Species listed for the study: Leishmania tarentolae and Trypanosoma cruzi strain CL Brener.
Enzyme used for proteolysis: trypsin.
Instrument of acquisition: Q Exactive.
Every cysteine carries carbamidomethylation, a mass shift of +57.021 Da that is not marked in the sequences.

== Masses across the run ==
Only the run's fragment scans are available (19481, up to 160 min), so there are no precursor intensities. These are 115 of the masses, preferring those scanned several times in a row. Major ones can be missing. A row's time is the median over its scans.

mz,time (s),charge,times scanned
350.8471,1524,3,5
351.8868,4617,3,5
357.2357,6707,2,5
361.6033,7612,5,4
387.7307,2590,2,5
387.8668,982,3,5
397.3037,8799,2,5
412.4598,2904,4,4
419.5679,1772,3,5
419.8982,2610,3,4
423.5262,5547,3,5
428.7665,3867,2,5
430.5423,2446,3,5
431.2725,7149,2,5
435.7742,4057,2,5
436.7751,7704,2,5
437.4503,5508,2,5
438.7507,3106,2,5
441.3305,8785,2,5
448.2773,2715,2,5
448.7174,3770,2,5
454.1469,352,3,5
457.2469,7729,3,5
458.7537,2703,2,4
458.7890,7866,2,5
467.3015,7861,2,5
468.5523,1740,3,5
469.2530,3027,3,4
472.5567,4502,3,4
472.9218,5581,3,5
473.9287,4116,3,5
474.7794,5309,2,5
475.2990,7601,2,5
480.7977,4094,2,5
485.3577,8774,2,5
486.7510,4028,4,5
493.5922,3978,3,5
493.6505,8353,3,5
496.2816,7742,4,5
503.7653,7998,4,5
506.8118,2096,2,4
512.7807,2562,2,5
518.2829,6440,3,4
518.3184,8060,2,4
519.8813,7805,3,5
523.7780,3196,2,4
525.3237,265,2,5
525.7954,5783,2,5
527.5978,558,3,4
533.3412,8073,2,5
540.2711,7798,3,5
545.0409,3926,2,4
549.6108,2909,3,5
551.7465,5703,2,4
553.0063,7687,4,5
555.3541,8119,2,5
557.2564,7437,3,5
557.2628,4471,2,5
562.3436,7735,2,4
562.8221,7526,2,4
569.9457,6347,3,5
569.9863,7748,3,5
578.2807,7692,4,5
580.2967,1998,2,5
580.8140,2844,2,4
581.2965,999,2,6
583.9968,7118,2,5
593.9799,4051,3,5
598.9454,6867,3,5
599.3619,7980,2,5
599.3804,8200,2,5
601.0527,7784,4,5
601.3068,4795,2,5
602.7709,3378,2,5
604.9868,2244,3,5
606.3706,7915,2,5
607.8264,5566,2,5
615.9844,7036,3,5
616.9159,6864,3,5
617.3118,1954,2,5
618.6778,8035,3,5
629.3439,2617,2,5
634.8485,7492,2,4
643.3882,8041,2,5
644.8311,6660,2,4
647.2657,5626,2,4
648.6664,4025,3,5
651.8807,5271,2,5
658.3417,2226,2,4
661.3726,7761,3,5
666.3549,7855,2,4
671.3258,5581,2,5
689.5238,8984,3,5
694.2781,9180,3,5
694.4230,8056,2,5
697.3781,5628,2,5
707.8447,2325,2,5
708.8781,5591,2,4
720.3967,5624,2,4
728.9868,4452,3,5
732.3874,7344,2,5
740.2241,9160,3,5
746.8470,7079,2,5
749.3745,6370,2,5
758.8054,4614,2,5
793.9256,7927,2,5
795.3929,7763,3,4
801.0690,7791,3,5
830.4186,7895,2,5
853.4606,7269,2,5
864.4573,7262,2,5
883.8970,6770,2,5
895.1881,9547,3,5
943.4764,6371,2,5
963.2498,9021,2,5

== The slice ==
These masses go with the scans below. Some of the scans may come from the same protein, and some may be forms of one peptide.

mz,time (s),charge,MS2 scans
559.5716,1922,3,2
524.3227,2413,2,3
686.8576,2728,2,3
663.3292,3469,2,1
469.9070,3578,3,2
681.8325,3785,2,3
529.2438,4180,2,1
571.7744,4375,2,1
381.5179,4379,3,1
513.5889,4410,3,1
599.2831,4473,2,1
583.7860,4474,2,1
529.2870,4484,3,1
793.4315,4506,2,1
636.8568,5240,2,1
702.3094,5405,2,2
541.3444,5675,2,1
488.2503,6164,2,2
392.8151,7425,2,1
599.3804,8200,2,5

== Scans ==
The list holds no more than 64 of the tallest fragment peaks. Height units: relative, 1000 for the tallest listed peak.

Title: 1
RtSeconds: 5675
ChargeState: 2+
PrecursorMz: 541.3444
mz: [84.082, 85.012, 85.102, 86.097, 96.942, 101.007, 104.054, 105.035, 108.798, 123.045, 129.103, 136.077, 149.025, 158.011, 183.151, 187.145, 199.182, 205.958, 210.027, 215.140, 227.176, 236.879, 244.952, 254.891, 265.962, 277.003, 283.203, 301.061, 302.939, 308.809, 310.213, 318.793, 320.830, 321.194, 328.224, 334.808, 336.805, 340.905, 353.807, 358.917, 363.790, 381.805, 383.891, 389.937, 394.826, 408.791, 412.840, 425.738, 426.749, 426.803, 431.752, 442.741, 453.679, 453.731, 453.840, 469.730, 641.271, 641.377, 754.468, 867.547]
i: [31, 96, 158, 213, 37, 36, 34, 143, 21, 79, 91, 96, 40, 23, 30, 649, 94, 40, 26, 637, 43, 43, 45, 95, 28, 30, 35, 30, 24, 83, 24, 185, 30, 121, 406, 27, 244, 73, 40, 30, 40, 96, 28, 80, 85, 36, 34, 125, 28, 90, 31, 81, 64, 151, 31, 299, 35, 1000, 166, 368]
Peak labels: no ion series assigned
ID: unassigned

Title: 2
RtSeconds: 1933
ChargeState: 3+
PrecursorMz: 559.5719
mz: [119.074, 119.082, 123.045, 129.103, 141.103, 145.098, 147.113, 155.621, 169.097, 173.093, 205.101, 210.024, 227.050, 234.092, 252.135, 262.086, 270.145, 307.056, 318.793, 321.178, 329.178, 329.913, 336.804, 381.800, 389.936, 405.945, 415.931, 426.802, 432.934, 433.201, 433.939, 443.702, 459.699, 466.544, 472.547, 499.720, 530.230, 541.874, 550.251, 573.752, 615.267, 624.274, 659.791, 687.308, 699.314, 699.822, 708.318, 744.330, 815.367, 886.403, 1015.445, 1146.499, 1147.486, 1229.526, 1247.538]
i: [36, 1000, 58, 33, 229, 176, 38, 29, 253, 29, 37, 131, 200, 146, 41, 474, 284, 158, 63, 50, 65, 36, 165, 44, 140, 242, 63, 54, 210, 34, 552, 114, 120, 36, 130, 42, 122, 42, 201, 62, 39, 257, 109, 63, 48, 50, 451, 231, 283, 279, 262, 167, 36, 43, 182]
Peak labels: {"y1-H2O": 129.103, "int(PA-CO)": 141.103, "int(AT-CO)": 145.098, "y1": 147.113, "int(PA)": 169.097, "int(AT)": 173.093, "a2": 234.092, "int(PAT-H2O)": 252.135, "b2": 262.086, "int(PAT)": 270.145, "y3": 321.178, "y10++": 443.702, "y15+++": 472.547, "y11-NH3++": 499.720, "int(PATME)": 530.230, "y6": 550.251, "y12++": 573.752, "y13-H2O++": 615.267, "y13++": 624.274, "y14++": 659.791, "y7": 687.308, "y15-H2O++": 699.314, "y15++": 708.318, "y8": 744.330, "y9": 815.367, "y10": 886.403, "y11": 1015.445, "y12": 1146.499, "y13-H2O": 1229.526, "y13": 1247.538}
ID: TCPATMEAAGHGGDSSK (confident, 99%)
Protein: PNO1 second type I KH domain-containing protein (Tc00.1047053507005.70, Q4D2P8, Trypanosoma cruzi)

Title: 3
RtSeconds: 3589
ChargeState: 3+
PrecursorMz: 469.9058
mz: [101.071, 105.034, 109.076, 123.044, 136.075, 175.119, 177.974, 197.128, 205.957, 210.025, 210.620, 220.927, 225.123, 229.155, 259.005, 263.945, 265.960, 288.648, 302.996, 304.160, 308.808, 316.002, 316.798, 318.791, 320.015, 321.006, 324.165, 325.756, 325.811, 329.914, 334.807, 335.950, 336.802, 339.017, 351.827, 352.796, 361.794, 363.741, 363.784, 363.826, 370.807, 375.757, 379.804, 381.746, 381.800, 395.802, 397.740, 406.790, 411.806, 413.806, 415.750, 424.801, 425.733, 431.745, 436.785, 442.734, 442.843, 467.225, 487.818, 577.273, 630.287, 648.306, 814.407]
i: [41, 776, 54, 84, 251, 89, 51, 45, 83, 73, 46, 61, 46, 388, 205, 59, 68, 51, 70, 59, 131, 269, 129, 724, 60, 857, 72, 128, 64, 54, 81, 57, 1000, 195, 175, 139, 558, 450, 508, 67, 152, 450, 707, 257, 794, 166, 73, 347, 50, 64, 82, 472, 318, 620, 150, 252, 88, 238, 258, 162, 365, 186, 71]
Peak labels: {"a1": 101.071, "imm(Y)": 136.075, "y1": 175.119, "b2-NH3": 225.123, "b5-H2O++": 288.648, "y2": 304.160, "b6-H2O++": 324.165, "y3": 467.225, "b5-NH3": 577.273, "y4": 630.287, "b6-NH3": 648.306, "y6": 814.407}
ID: QLSHQALYYER (probable, 90%)
Protein: Uncharacterized protein (Tc00.1047053507949.50, Q4DS13, Trypanosoma cruzi)

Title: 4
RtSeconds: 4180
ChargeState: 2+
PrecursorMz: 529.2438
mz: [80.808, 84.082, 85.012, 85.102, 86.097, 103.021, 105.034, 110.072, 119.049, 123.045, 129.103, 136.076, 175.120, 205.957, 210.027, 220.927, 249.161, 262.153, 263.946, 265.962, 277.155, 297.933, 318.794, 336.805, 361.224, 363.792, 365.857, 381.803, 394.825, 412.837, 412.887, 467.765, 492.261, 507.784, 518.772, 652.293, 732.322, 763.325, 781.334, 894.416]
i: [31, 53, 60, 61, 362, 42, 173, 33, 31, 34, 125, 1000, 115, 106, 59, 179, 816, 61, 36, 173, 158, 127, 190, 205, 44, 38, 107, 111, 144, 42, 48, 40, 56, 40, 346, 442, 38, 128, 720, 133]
Peak labels: {"imm(L/I)": 86.097, "imm(Y)": 136.076, "y1": 175.120, "a2": 249.161, "y2": 262.153, "b2": 277.155, "y3": 361.224, "y4": 492.261, "y5": 652.293, "y6-H2O": 763.325, "y6": 781.334, "y7": 894.416}
ID: YLECMVSR (probable, 95%)
Protein: Uncharacterized protein (Tc00.1047053506831.60, Q4D4C7, Trypanosoma cruzi)

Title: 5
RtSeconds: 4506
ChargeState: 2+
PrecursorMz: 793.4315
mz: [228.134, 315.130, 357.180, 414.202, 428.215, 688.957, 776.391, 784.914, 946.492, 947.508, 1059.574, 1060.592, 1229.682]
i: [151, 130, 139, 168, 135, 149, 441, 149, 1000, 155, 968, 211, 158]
Peak labels: {"b2": 228.134, "int(NEA)": 315.130, "b3": 357.180, "y3-H2O": 414.202, "b4": 428.215, "y6": 776.391, "p-NH3++": 784.914, "y8": 946.492, "y9": 1059.574, "y11": 1229.682}
ID: INEAVLGLSKEEQR (probable, 90%)
Protein: Uncharacterized protein (Tc00.1047053506831.60, Q4D4C7, Trypanosoma cruzi)

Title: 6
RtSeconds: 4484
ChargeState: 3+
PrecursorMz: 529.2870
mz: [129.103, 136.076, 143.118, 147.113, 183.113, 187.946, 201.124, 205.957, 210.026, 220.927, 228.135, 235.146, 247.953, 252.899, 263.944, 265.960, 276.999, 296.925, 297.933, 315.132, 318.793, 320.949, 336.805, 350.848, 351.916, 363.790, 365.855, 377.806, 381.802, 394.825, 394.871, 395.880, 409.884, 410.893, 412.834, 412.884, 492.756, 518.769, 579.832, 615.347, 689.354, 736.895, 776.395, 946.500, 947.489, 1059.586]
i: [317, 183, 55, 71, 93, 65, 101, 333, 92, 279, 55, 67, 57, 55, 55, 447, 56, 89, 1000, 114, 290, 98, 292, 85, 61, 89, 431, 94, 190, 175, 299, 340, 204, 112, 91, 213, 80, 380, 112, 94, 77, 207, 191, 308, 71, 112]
Same neutral mass as scan 5, at another charge and at about the same time. The peaks in common include that scan's b2, y6, y8 and y9.
Peak labels: {"b2": 228.135, "y10++": 579.832, "y11++": 615.347, "y5": 689.354, "y13++": 736.895, "y6": 776.395, "y8": 946.500, "y9": 1059.586}
ID: INEAVLGLSKEEQR (probable, 90%)
Protein: Uncharacterized protein (Tc00.1047053506831.60, Q4D4C7, Trypanosoma cruzi)

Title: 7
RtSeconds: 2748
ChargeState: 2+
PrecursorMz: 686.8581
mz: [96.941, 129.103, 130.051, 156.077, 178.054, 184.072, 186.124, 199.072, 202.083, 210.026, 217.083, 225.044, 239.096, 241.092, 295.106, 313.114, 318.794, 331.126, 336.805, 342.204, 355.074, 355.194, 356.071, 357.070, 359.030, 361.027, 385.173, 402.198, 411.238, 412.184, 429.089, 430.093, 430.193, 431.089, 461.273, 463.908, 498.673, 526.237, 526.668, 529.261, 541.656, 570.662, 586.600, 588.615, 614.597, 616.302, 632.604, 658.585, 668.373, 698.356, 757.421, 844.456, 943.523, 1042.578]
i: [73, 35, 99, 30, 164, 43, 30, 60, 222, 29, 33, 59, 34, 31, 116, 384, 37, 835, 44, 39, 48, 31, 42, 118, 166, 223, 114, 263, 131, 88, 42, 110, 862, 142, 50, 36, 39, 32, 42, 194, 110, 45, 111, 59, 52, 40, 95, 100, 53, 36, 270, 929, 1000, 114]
Peak labels: {"y1-H2O": 129.103, "b1": 130.051, "int(SN-H2O)": 184.072, "int(GK)": 186.124, "b2-H2O": 199.072, "int(SN)": 202.083, "b2": 217.083, "b3-H2O": 313.114, "b3": 331.126, "a4": 402.198, "int(PGAGK)": 411.238, "b4-H2O": 412.184, "b4": 430.193, "y4": 461.273, "b5": 529.261, "b6": 616.302, "y7-H2O": 668.373, "y8": 757.421, "y9": 844.456, "y10": 943.523, "y11": 1042.578}
ID: [+42.0106]-SSNVVSAPGAGKEK (confident, 99%)
Protein: PNO1 second type I KH domain-containing protein (Tc00.1047053507005.70, Q4D2P8, Trypanosoma cruzi)

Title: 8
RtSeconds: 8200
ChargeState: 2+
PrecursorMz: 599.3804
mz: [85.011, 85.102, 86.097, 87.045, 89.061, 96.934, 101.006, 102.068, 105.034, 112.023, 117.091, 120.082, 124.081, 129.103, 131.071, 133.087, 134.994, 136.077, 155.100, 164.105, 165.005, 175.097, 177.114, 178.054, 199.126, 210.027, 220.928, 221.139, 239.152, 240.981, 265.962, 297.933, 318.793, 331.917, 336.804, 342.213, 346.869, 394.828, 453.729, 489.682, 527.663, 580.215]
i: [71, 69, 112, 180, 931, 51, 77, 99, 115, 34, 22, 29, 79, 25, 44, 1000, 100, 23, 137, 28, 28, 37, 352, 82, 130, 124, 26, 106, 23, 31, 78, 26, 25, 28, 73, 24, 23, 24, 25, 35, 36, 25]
Peak labels: no ion series assigned
ID: no reliable match

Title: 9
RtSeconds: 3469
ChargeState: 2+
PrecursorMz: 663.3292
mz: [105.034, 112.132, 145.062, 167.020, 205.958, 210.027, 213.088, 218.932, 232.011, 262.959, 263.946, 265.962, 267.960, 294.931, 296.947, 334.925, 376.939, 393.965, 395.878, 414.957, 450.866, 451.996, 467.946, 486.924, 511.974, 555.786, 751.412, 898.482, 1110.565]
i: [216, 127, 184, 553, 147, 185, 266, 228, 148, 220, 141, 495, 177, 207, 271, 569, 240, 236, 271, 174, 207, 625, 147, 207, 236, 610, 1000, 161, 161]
Peak labels: {"b2": 145.062, "y9++": 555.786, "y6": 751.412, "y7": 898.482, "y9": 1110.565}
ID: SGAPDFPSTYRK (probable, 90%)
Protein: Uncharacterized protein (Tc00.1047053507949.50, Q4DS13, Trypanosoma cruzi)

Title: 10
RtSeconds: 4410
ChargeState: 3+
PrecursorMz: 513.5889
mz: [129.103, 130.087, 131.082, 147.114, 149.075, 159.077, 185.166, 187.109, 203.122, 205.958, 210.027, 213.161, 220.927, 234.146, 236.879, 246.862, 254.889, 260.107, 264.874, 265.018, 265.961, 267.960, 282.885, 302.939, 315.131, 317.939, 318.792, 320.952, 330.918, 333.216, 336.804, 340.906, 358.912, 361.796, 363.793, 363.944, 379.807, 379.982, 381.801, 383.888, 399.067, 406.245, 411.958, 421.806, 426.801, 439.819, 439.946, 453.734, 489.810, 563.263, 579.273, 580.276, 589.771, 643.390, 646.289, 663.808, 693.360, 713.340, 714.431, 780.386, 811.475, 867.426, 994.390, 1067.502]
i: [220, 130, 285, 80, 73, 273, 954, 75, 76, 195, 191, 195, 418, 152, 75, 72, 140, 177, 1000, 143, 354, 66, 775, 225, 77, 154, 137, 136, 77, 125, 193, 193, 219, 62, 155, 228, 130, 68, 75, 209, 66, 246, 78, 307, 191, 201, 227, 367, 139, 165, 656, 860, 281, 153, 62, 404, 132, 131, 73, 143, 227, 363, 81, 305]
Peak labels: {"y1-H2O": 129.103, "y1-NH3": 130.087, "y1": 147.114, "a2": 185.166, "b2": 213.161, "y2": 234.146, "y3": 333.216, "y5": 563.263, "y10-NH3++": 589.771, "y11++": 663.808, "y12++": 713.340, "y9": 1067.502}
ID: LVMQNDFKDDVSK (confident, 99%)
Protein: Nucleoporin (Tc00.1047053504153.330, Q4E2Q0, Trypanosoma cruzi)

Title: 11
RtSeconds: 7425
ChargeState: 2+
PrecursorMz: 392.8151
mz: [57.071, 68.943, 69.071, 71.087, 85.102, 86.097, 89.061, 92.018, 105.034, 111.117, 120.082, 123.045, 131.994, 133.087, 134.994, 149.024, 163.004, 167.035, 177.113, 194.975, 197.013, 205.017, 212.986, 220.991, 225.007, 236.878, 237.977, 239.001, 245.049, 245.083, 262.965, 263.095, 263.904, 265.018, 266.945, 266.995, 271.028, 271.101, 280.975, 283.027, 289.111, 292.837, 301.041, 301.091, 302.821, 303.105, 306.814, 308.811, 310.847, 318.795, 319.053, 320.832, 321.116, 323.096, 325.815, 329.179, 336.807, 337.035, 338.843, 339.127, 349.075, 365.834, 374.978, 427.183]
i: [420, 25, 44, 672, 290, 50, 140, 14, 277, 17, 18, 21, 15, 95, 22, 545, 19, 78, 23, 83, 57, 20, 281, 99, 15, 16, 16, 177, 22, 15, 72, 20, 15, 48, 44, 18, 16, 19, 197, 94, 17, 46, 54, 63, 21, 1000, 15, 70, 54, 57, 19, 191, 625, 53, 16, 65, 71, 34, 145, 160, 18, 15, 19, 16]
Peak labels: no ion series assigned
ID: no peptide assigned

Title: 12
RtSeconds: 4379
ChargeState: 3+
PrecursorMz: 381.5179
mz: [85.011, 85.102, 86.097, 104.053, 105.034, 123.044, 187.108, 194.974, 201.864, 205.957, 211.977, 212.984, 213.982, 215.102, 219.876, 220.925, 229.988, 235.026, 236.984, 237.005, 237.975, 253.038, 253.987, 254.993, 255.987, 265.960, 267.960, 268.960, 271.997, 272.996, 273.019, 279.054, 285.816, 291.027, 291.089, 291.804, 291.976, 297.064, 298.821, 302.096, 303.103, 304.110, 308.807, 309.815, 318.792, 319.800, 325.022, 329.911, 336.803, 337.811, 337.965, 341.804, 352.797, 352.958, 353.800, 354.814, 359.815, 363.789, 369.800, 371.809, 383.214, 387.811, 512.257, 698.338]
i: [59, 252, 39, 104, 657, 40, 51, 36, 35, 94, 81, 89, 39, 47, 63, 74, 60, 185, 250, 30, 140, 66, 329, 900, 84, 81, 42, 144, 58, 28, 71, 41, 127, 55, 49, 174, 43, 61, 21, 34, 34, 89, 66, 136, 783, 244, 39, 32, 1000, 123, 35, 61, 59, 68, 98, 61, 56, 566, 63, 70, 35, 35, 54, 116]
Peak labels: {"imm(M)": 104.053, "y3": 383.214, "y4": 512.257, "y5": 698.338}
ID: MDVVWEHAR (probable, 90%)
Protein: Uncharacterized protein (Tc00.1047053506895.30, Q4D269, Trypanosoma cruzi)

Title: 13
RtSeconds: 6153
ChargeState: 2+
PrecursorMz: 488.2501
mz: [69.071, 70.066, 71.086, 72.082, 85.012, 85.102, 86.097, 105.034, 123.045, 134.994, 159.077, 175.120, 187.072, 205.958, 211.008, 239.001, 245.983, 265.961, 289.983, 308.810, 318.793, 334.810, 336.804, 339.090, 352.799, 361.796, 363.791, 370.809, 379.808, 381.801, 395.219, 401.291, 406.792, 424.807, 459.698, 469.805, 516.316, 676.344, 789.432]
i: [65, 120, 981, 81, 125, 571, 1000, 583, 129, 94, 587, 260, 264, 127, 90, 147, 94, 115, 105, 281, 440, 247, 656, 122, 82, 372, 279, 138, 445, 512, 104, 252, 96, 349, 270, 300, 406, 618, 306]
Peak labels: {"imm(L/I)": 86.097, "a2": 159.077, "y1": 175.120, "b2": 187.072, "y6++": 395.219, "y3": 401.291, "y4": 516.316, "y5": 676.344, "y6": 789.432}
ID: DALCDLIR (confident, 99%)
Protein: PNO1 second type I KH domain-containing protein (Tc00.1047053507005.70, Q4D2P8, Trypanosoma cruzi)

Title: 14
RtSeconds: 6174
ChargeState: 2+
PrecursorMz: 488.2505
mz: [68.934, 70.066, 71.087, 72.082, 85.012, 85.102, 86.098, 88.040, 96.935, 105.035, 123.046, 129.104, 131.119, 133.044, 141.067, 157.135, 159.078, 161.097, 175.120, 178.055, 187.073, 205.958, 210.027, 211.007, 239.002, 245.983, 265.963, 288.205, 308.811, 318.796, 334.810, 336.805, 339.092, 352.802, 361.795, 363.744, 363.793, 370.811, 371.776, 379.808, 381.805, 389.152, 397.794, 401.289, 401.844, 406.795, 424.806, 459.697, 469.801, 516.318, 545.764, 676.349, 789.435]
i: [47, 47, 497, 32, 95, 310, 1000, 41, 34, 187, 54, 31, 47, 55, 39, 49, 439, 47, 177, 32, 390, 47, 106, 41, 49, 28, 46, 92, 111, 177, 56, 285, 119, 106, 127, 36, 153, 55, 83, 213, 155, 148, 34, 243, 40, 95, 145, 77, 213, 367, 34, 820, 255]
The same precursor as scan 13 and at about the same time. Shared peaks include that scan's b2, y1, y3, y4, y5 and y6.
Peak labels: {"imm(L/I)": 86.098, "a1": 88.040, "imm(C(cam))": 133.044, "a2": 159.078, "y1": 175.120, "b2": 187.073, "y2": 288.205, "int(LCD)": 389.152, "y3": 401.289, "y4": 516.318, "y5": 676.349, "y6": 789.435}
ID: DALCDLIR (confident, 99%)
Protein: PNO1 second type I KH domain-containing protein (Tc00.1047053507005.70, Q4D2P8, Trypanosoma cruzi)

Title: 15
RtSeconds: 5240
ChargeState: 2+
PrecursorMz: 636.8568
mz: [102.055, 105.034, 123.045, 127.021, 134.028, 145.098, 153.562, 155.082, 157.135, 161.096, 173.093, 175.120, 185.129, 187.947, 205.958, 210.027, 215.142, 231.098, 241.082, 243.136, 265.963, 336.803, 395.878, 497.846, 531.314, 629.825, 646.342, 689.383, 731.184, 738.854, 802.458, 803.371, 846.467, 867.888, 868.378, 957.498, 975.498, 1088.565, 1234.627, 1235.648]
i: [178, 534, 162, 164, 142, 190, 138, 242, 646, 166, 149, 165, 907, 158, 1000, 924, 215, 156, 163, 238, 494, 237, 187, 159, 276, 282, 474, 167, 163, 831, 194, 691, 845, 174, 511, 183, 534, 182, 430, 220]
Peak labels: {"imm(E)": 102.055, "a2": 157.135, "b2": 185.129, "y5": 531.314, "y6": 646.342, "y8": 846.467, "y9-H2O": 957.498, "y9": 975.498, "y10": 1088.565}
ID: IAIETVDGEVVK (probable, 90%)
Protein: Uncharacterized protein (Tc00.1047053507949.50, Q4DS13, Trypanosoma cruzi)

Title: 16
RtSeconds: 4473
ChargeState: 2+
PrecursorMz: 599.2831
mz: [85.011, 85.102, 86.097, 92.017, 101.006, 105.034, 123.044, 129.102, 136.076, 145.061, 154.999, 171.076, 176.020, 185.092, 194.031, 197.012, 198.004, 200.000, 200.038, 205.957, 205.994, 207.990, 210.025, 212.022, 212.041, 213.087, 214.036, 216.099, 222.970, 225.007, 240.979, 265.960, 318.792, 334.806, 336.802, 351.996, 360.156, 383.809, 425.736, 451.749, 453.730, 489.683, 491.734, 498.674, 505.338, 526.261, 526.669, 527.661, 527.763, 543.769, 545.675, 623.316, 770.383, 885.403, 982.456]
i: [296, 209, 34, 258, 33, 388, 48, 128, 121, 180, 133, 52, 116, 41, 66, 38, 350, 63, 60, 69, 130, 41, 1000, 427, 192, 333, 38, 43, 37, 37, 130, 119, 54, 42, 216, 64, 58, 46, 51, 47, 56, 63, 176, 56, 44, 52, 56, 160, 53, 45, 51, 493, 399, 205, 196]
Relative to scan 9, this peptide measures about 128.09 Da lighter. Recurring here: that scan's b2. Shifted by that mass, divided by the ion's charge: that scan's y6 to 623.316 (y5 here), y7 to 770.383 (y6 here), y9 to 982.456 (y8 here), y9++ to 491.734 (y8++ here).
Peak labels: {"imm(Y)": 136.076, "b2": 145.061, "b3": 216.099, "int(PDF)": 360.156, "y8++": 491.734, "y4": 526.261, "y5": 623.316, "y6": 770.383, "y7": 885.403, "y8": 982.456}
ID: SGAPDFPSTYR (confident, 99%)
Protein: Uncharacterized protein (Tc00.1047053507949.50, Q4DS13, Trypanosoma cruzi)

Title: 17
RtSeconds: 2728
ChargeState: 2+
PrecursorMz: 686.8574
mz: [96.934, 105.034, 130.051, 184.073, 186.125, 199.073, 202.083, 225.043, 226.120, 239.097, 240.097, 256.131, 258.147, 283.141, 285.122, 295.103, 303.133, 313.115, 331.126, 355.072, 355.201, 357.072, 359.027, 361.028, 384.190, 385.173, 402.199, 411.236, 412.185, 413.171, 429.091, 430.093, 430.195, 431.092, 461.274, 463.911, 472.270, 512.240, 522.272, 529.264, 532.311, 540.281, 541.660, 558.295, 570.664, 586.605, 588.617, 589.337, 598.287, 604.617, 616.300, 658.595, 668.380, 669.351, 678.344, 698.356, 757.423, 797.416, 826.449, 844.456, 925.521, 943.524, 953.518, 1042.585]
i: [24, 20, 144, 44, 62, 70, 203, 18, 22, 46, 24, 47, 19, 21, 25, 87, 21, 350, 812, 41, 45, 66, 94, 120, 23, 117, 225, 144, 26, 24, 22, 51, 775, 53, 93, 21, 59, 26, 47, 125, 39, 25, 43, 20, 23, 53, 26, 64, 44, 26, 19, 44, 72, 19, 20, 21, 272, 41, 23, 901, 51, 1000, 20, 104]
The same precursor as scan 7 and at about the same time. The peaks in common include scan 7's b4, b5, b6, y4, y8, y9, y10 and y11.
Peak labels: {"b1": 130.051, "int(SN-H2O)": 184.073, "int(GK)": 186.125, "b2-H2O": 199.073, "int(SN)": 202.083, "int(APG)": 226.120, "int(SAP)": 256.131, "y2-H2O": 258.147, "int(PGAG)": 283.141, "a3": 303.133, "b3-H2O": 313.115, "b3": 331.126, "int(VSAP)": 355.201, "a4": 402.199, "int(PGAGK)": 411.236, "b4-H2O": 412.185, "b4-NH3": 413.171, "b4": 430.195, "y4": 461.274, "y10++": 472.270, "b5-NH3": 512.240, "b5": 529.264, "y5": 532.311, "b12-H2O++": 540.281, "y6": 589.337, "b6-H2O": 598.287, "b6": 616.300, "y7-H2O": 668.380, "p-NH3++": 678.344, "y8": 757.423, "y9-H2O": 826.449, "y9": 844.456, "y10-H2O": 925.521, "y10": 943.524, "y11": 1042.585}
ID: [+42.0106]-SSNVVSAPGAGKEK (confident, 99%)
Protein: PNO1 second type I KH domain-containing protein (Tc00.1047053507005.70, Q4D2P8, Trypanosoma cruzi)

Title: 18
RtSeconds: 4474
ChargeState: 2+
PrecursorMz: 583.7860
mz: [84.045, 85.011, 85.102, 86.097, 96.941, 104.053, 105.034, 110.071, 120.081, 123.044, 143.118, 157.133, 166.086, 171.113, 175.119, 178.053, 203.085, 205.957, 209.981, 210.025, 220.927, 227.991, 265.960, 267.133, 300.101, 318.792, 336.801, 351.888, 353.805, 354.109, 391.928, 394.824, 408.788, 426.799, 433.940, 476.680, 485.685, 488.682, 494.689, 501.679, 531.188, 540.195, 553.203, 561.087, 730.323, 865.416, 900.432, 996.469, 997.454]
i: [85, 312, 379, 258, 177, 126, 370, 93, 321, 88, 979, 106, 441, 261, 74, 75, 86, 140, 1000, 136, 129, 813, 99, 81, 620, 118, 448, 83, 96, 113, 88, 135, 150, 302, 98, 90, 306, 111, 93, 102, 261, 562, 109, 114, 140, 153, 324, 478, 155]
Peak labels: {"imm(M)": 104.053, "imm(F)": 120.081, "a2": 143.118, "y1": 166.086, "b2": 171.113, "y2": 267.133, "y7": 865.416, "b8": 900.432, "y8": 996.469}
ID: AVMNRVNDTF (probable, 90%)
Protein: PNO1 second type I KH domain-containing protein (Tc00.1047053507005.70, Q4D2P8, Trypanosoma cruzi)

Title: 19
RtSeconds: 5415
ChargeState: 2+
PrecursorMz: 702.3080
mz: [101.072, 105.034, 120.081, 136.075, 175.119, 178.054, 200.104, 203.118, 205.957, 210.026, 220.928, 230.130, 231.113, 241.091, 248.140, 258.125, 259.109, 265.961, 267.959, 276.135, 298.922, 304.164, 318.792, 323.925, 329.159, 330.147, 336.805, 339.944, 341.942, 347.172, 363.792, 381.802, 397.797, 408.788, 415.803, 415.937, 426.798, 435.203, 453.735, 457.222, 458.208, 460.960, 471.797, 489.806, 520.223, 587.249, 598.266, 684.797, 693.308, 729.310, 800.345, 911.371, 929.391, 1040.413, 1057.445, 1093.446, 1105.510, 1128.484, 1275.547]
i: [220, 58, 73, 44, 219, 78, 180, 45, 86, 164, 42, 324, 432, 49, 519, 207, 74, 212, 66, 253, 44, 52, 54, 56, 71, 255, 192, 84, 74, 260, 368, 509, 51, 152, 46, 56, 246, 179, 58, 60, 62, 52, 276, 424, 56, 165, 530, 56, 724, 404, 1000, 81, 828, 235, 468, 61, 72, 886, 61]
Peak labels: {"a1": 101.072, "imm(F)": 120.081, "imm(Y)": 136.075, "y1": 175.119, "int(AQ)": 200.104, "a2": 248.140, "b2-H2O": 258.125, "b2-NH3": 259.109, "b2": 276.135, "y2": 304.164, "b3-H2O": 329.159, "b3-NH3": 330.147, "b3": 347.172, "y3": 435.203, "b4-H2O": 457.222, "b4-NH3": 458.208, "y8-H2O++": 520.223, "b5-NH3": 587.249, "y4": 598.266, "p-H2O++": 693.308, "y5": 729.310, "y6": 800.345, "y7-H2O": 911.371, "y7": 929.391, "y8-NH3": 1040.413, "y8": 1057.445, "y9": 1128.484, "y10": 1275.547}
ID: QFAQEAMYMER (confident, 99%)
Protein: Uncharacterized protein (Tc00.1047053507949.50, Q4DS13, Trypanosoma cruzi)

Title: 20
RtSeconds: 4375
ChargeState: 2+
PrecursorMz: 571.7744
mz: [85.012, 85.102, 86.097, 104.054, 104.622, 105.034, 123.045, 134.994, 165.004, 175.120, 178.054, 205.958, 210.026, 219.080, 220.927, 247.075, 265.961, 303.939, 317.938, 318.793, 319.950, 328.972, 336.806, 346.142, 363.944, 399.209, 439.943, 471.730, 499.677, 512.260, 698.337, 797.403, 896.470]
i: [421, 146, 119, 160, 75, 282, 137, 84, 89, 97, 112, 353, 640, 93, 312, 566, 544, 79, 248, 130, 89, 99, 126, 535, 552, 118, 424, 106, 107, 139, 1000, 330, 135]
Peak labels: {"imm(M)": 104.054, "y1": 175.120, "a2": 219.080, "b2": 247.075, "b3": 346.142, "y6++": 399.209, "y4": 512.260, "y5": 698.337, "y6": 797.403, "y7": 896.470}
ID: MDVVWEHAR (confident, 99%)
Protein: Uncharacterized protein (Tc00.1047053506895.30, Q4D269, Trypanosoma cruzi)

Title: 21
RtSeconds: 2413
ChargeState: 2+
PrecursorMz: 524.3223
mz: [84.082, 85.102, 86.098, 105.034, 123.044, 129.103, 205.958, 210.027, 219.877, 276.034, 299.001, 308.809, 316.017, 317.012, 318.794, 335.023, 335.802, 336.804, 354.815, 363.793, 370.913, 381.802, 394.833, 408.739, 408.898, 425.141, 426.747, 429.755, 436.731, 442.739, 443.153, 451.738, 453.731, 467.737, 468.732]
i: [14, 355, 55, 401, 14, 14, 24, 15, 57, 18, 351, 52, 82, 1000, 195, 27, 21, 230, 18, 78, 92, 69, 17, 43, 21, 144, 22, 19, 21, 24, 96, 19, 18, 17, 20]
Peak labels: no ion series assigned
ID: no confident match

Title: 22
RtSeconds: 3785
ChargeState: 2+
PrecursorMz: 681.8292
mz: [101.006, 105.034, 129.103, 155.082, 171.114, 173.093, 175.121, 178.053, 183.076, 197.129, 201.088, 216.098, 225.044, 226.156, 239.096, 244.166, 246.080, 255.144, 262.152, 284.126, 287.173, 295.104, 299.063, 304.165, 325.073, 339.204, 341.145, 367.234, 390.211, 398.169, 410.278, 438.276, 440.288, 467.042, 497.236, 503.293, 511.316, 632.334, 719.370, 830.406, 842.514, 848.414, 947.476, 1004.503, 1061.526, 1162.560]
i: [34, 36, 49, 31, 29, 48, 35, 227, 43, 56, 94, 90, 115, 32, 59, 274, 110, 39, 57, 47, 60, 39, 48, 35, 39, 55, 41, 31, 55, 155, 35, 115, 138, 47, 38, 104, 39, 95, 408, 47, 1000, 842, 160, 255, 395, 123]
Peak labels: {"a2": 173.093, "y1": 175.121, "b2-H2O": 183.076, "b2": 201.088, "int(QS)": 216.098, "y2": 262.152, "b3-H2O": 284.126, "b4-H2O": 341.145, "y3": 390.211, "b5-H2O": 398.169, "b6-H2O": 497.236, "y4": 503.293, "y5": 632.334, "y6": 719.370, "y7-H2O": 830.406, "y7": 848.414, "y8": 947.476, "y9": 1004.503, "y10": 1061.526, "y11": 1162.560}
ID: EATGGVESELQSR (confident, 99%)
Protein: Uncharacterized protein (Tc00.1047053506895.30, Q4D269, Trypanosoma cruzi)

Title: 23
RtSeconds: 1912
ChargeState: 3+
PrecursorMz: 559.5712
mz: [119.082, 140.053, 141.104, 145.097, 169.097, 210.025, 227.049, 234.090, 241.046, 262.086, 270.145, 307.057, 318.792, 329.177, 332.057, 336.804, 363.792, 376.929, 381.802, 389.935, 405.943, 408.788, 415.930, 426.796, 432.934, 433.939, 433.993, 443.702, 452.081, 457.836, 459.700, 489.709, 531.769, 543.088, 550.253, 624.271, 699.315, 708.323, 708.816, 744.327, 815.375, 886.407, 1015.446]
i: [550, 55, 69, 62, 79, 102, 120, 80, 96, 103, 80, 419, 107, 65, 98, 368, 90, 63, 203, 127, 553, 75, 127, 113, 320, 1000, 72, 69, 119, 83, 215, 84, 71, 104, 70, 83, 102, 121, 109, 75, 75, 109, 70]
The same precursor as scan 2 and at about the same time. The peaks in common include that scan's y6, y8, y9, y10, y10++, y11, y13++ and y15++.
Peak labels: {"a2": 234.090, "b2": 262.086, "y10++": 443.702, "y6": 550.253, "y13++": 624.271, "y15-H2O++": 699.315, "y15++": 708.323, "y8": 744.327, "y9": 815.375, "y10": 886.407, "y11": 1015.446}
ID: TCPATMEAAGHGGDSSK (probable, 90%)
Protein: PNO1 second type I KH domain-containing protein (Tc00.1047053507005.70, Q4D2P8, Trypanosoma cruzi)

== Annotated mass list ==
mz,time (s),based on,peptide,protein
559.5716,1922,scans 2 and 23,TCPATMEAAGHGGDSSK,PNO1 second type I KH domain-containing protein (Q4D2P8)
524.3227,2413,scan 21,unlabelled,-
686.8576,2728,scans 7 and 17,[+42.0106]-SSNVVSAPGAGKEK,PNO1 second type I KH domain-containing protein (Q4D2P8)
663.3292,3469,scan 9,SGAPDFPSTYRK,Uncharacterized protein (Q4DS13)
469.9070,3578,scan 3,QLSHQALYYER,Uncharacterized protein (Q4DS13)
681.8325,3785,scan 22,EATGGVESELQSR,Uncharacterized protein (Q4D269)
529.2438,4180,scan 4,YLECMVSR,Uncharacterized protein (Q4D4C7)
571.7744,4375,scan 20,MDVVWEHAR,Uncharacterized protein (Q4D269)
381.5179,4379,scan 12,MDVVWEHAR,Uncharacterized protein (Q4D269)
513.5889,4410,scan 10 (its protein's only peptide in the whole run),LVMQNDFKDDVSK,Nucleoporin (Q4E2Q0) (rests on one peptide)
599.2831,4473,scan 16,SGAPDFPSTYR,Uncharacterized protein (Q4DS13)
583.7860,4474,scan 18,AVMNRVNDTF,PNO1 second type I KH domain-containing protein (Q4D2P8)
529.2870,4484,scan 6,INEAVLGLSKEEQR,Uncharacterized protein (Q4D4C7)
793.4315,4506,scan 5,INEAVLGLSKEEQR,Uncharacterized protein (Q4D4C7)
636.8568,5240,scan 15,IAIETVDGEVVK,Uncharacterized protein (Q4DS13)
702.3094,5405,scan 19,QFAQEAMYMER,Uncharacterized protein (Q4DS13)
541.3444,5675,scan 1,unlabelled,-
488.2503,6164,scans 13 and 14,DALCDLIR,PNO1 second type I KH domain-containing protein (Q4D2P8)
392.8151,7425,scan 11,unlabelled,-
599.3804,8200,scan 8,"probably a PEG-type polymer or detergent, in a series 44.026 Da apart in neutral mass",-

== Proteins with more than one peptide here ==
- Scans 2, 7, 13, 14, 17, 18 and 23: 4 peptides of PNO1 second type I KH domain-containing protein (Tc00.1047053507005.70, Q4D2P8, Trypanosoma cruzi). These scans cover residues 2-15, 69-85, 182-189 and 202-211 of its 211 residues.
- Scans 3, 9, 15, 16 and 19: 5 peptides of Uncharacterized protein (Tc00.1047053507949.50, Q4DS13, Trypanosoma cruzi). These scans cover residues 37-48, 200-210, 356-366 and 401-412 of its 429 residues.
- Scans 4, 5 and 6: 2 peptides of Uncharacterized protein (Tc00.1047053506831.60, Q4D4C7, Trypanosoma cruzi). These scans cover residues 242-249 and 362-375 of its 410 residues.
- Scans 12, 20 and 22: 2 peptides of Uncharacterized protein (Tc00.1047053506895.30, Q4D269, Trypanosoma cruzi). These scans cover residues 95-103 and 113-125 of its 196 residues.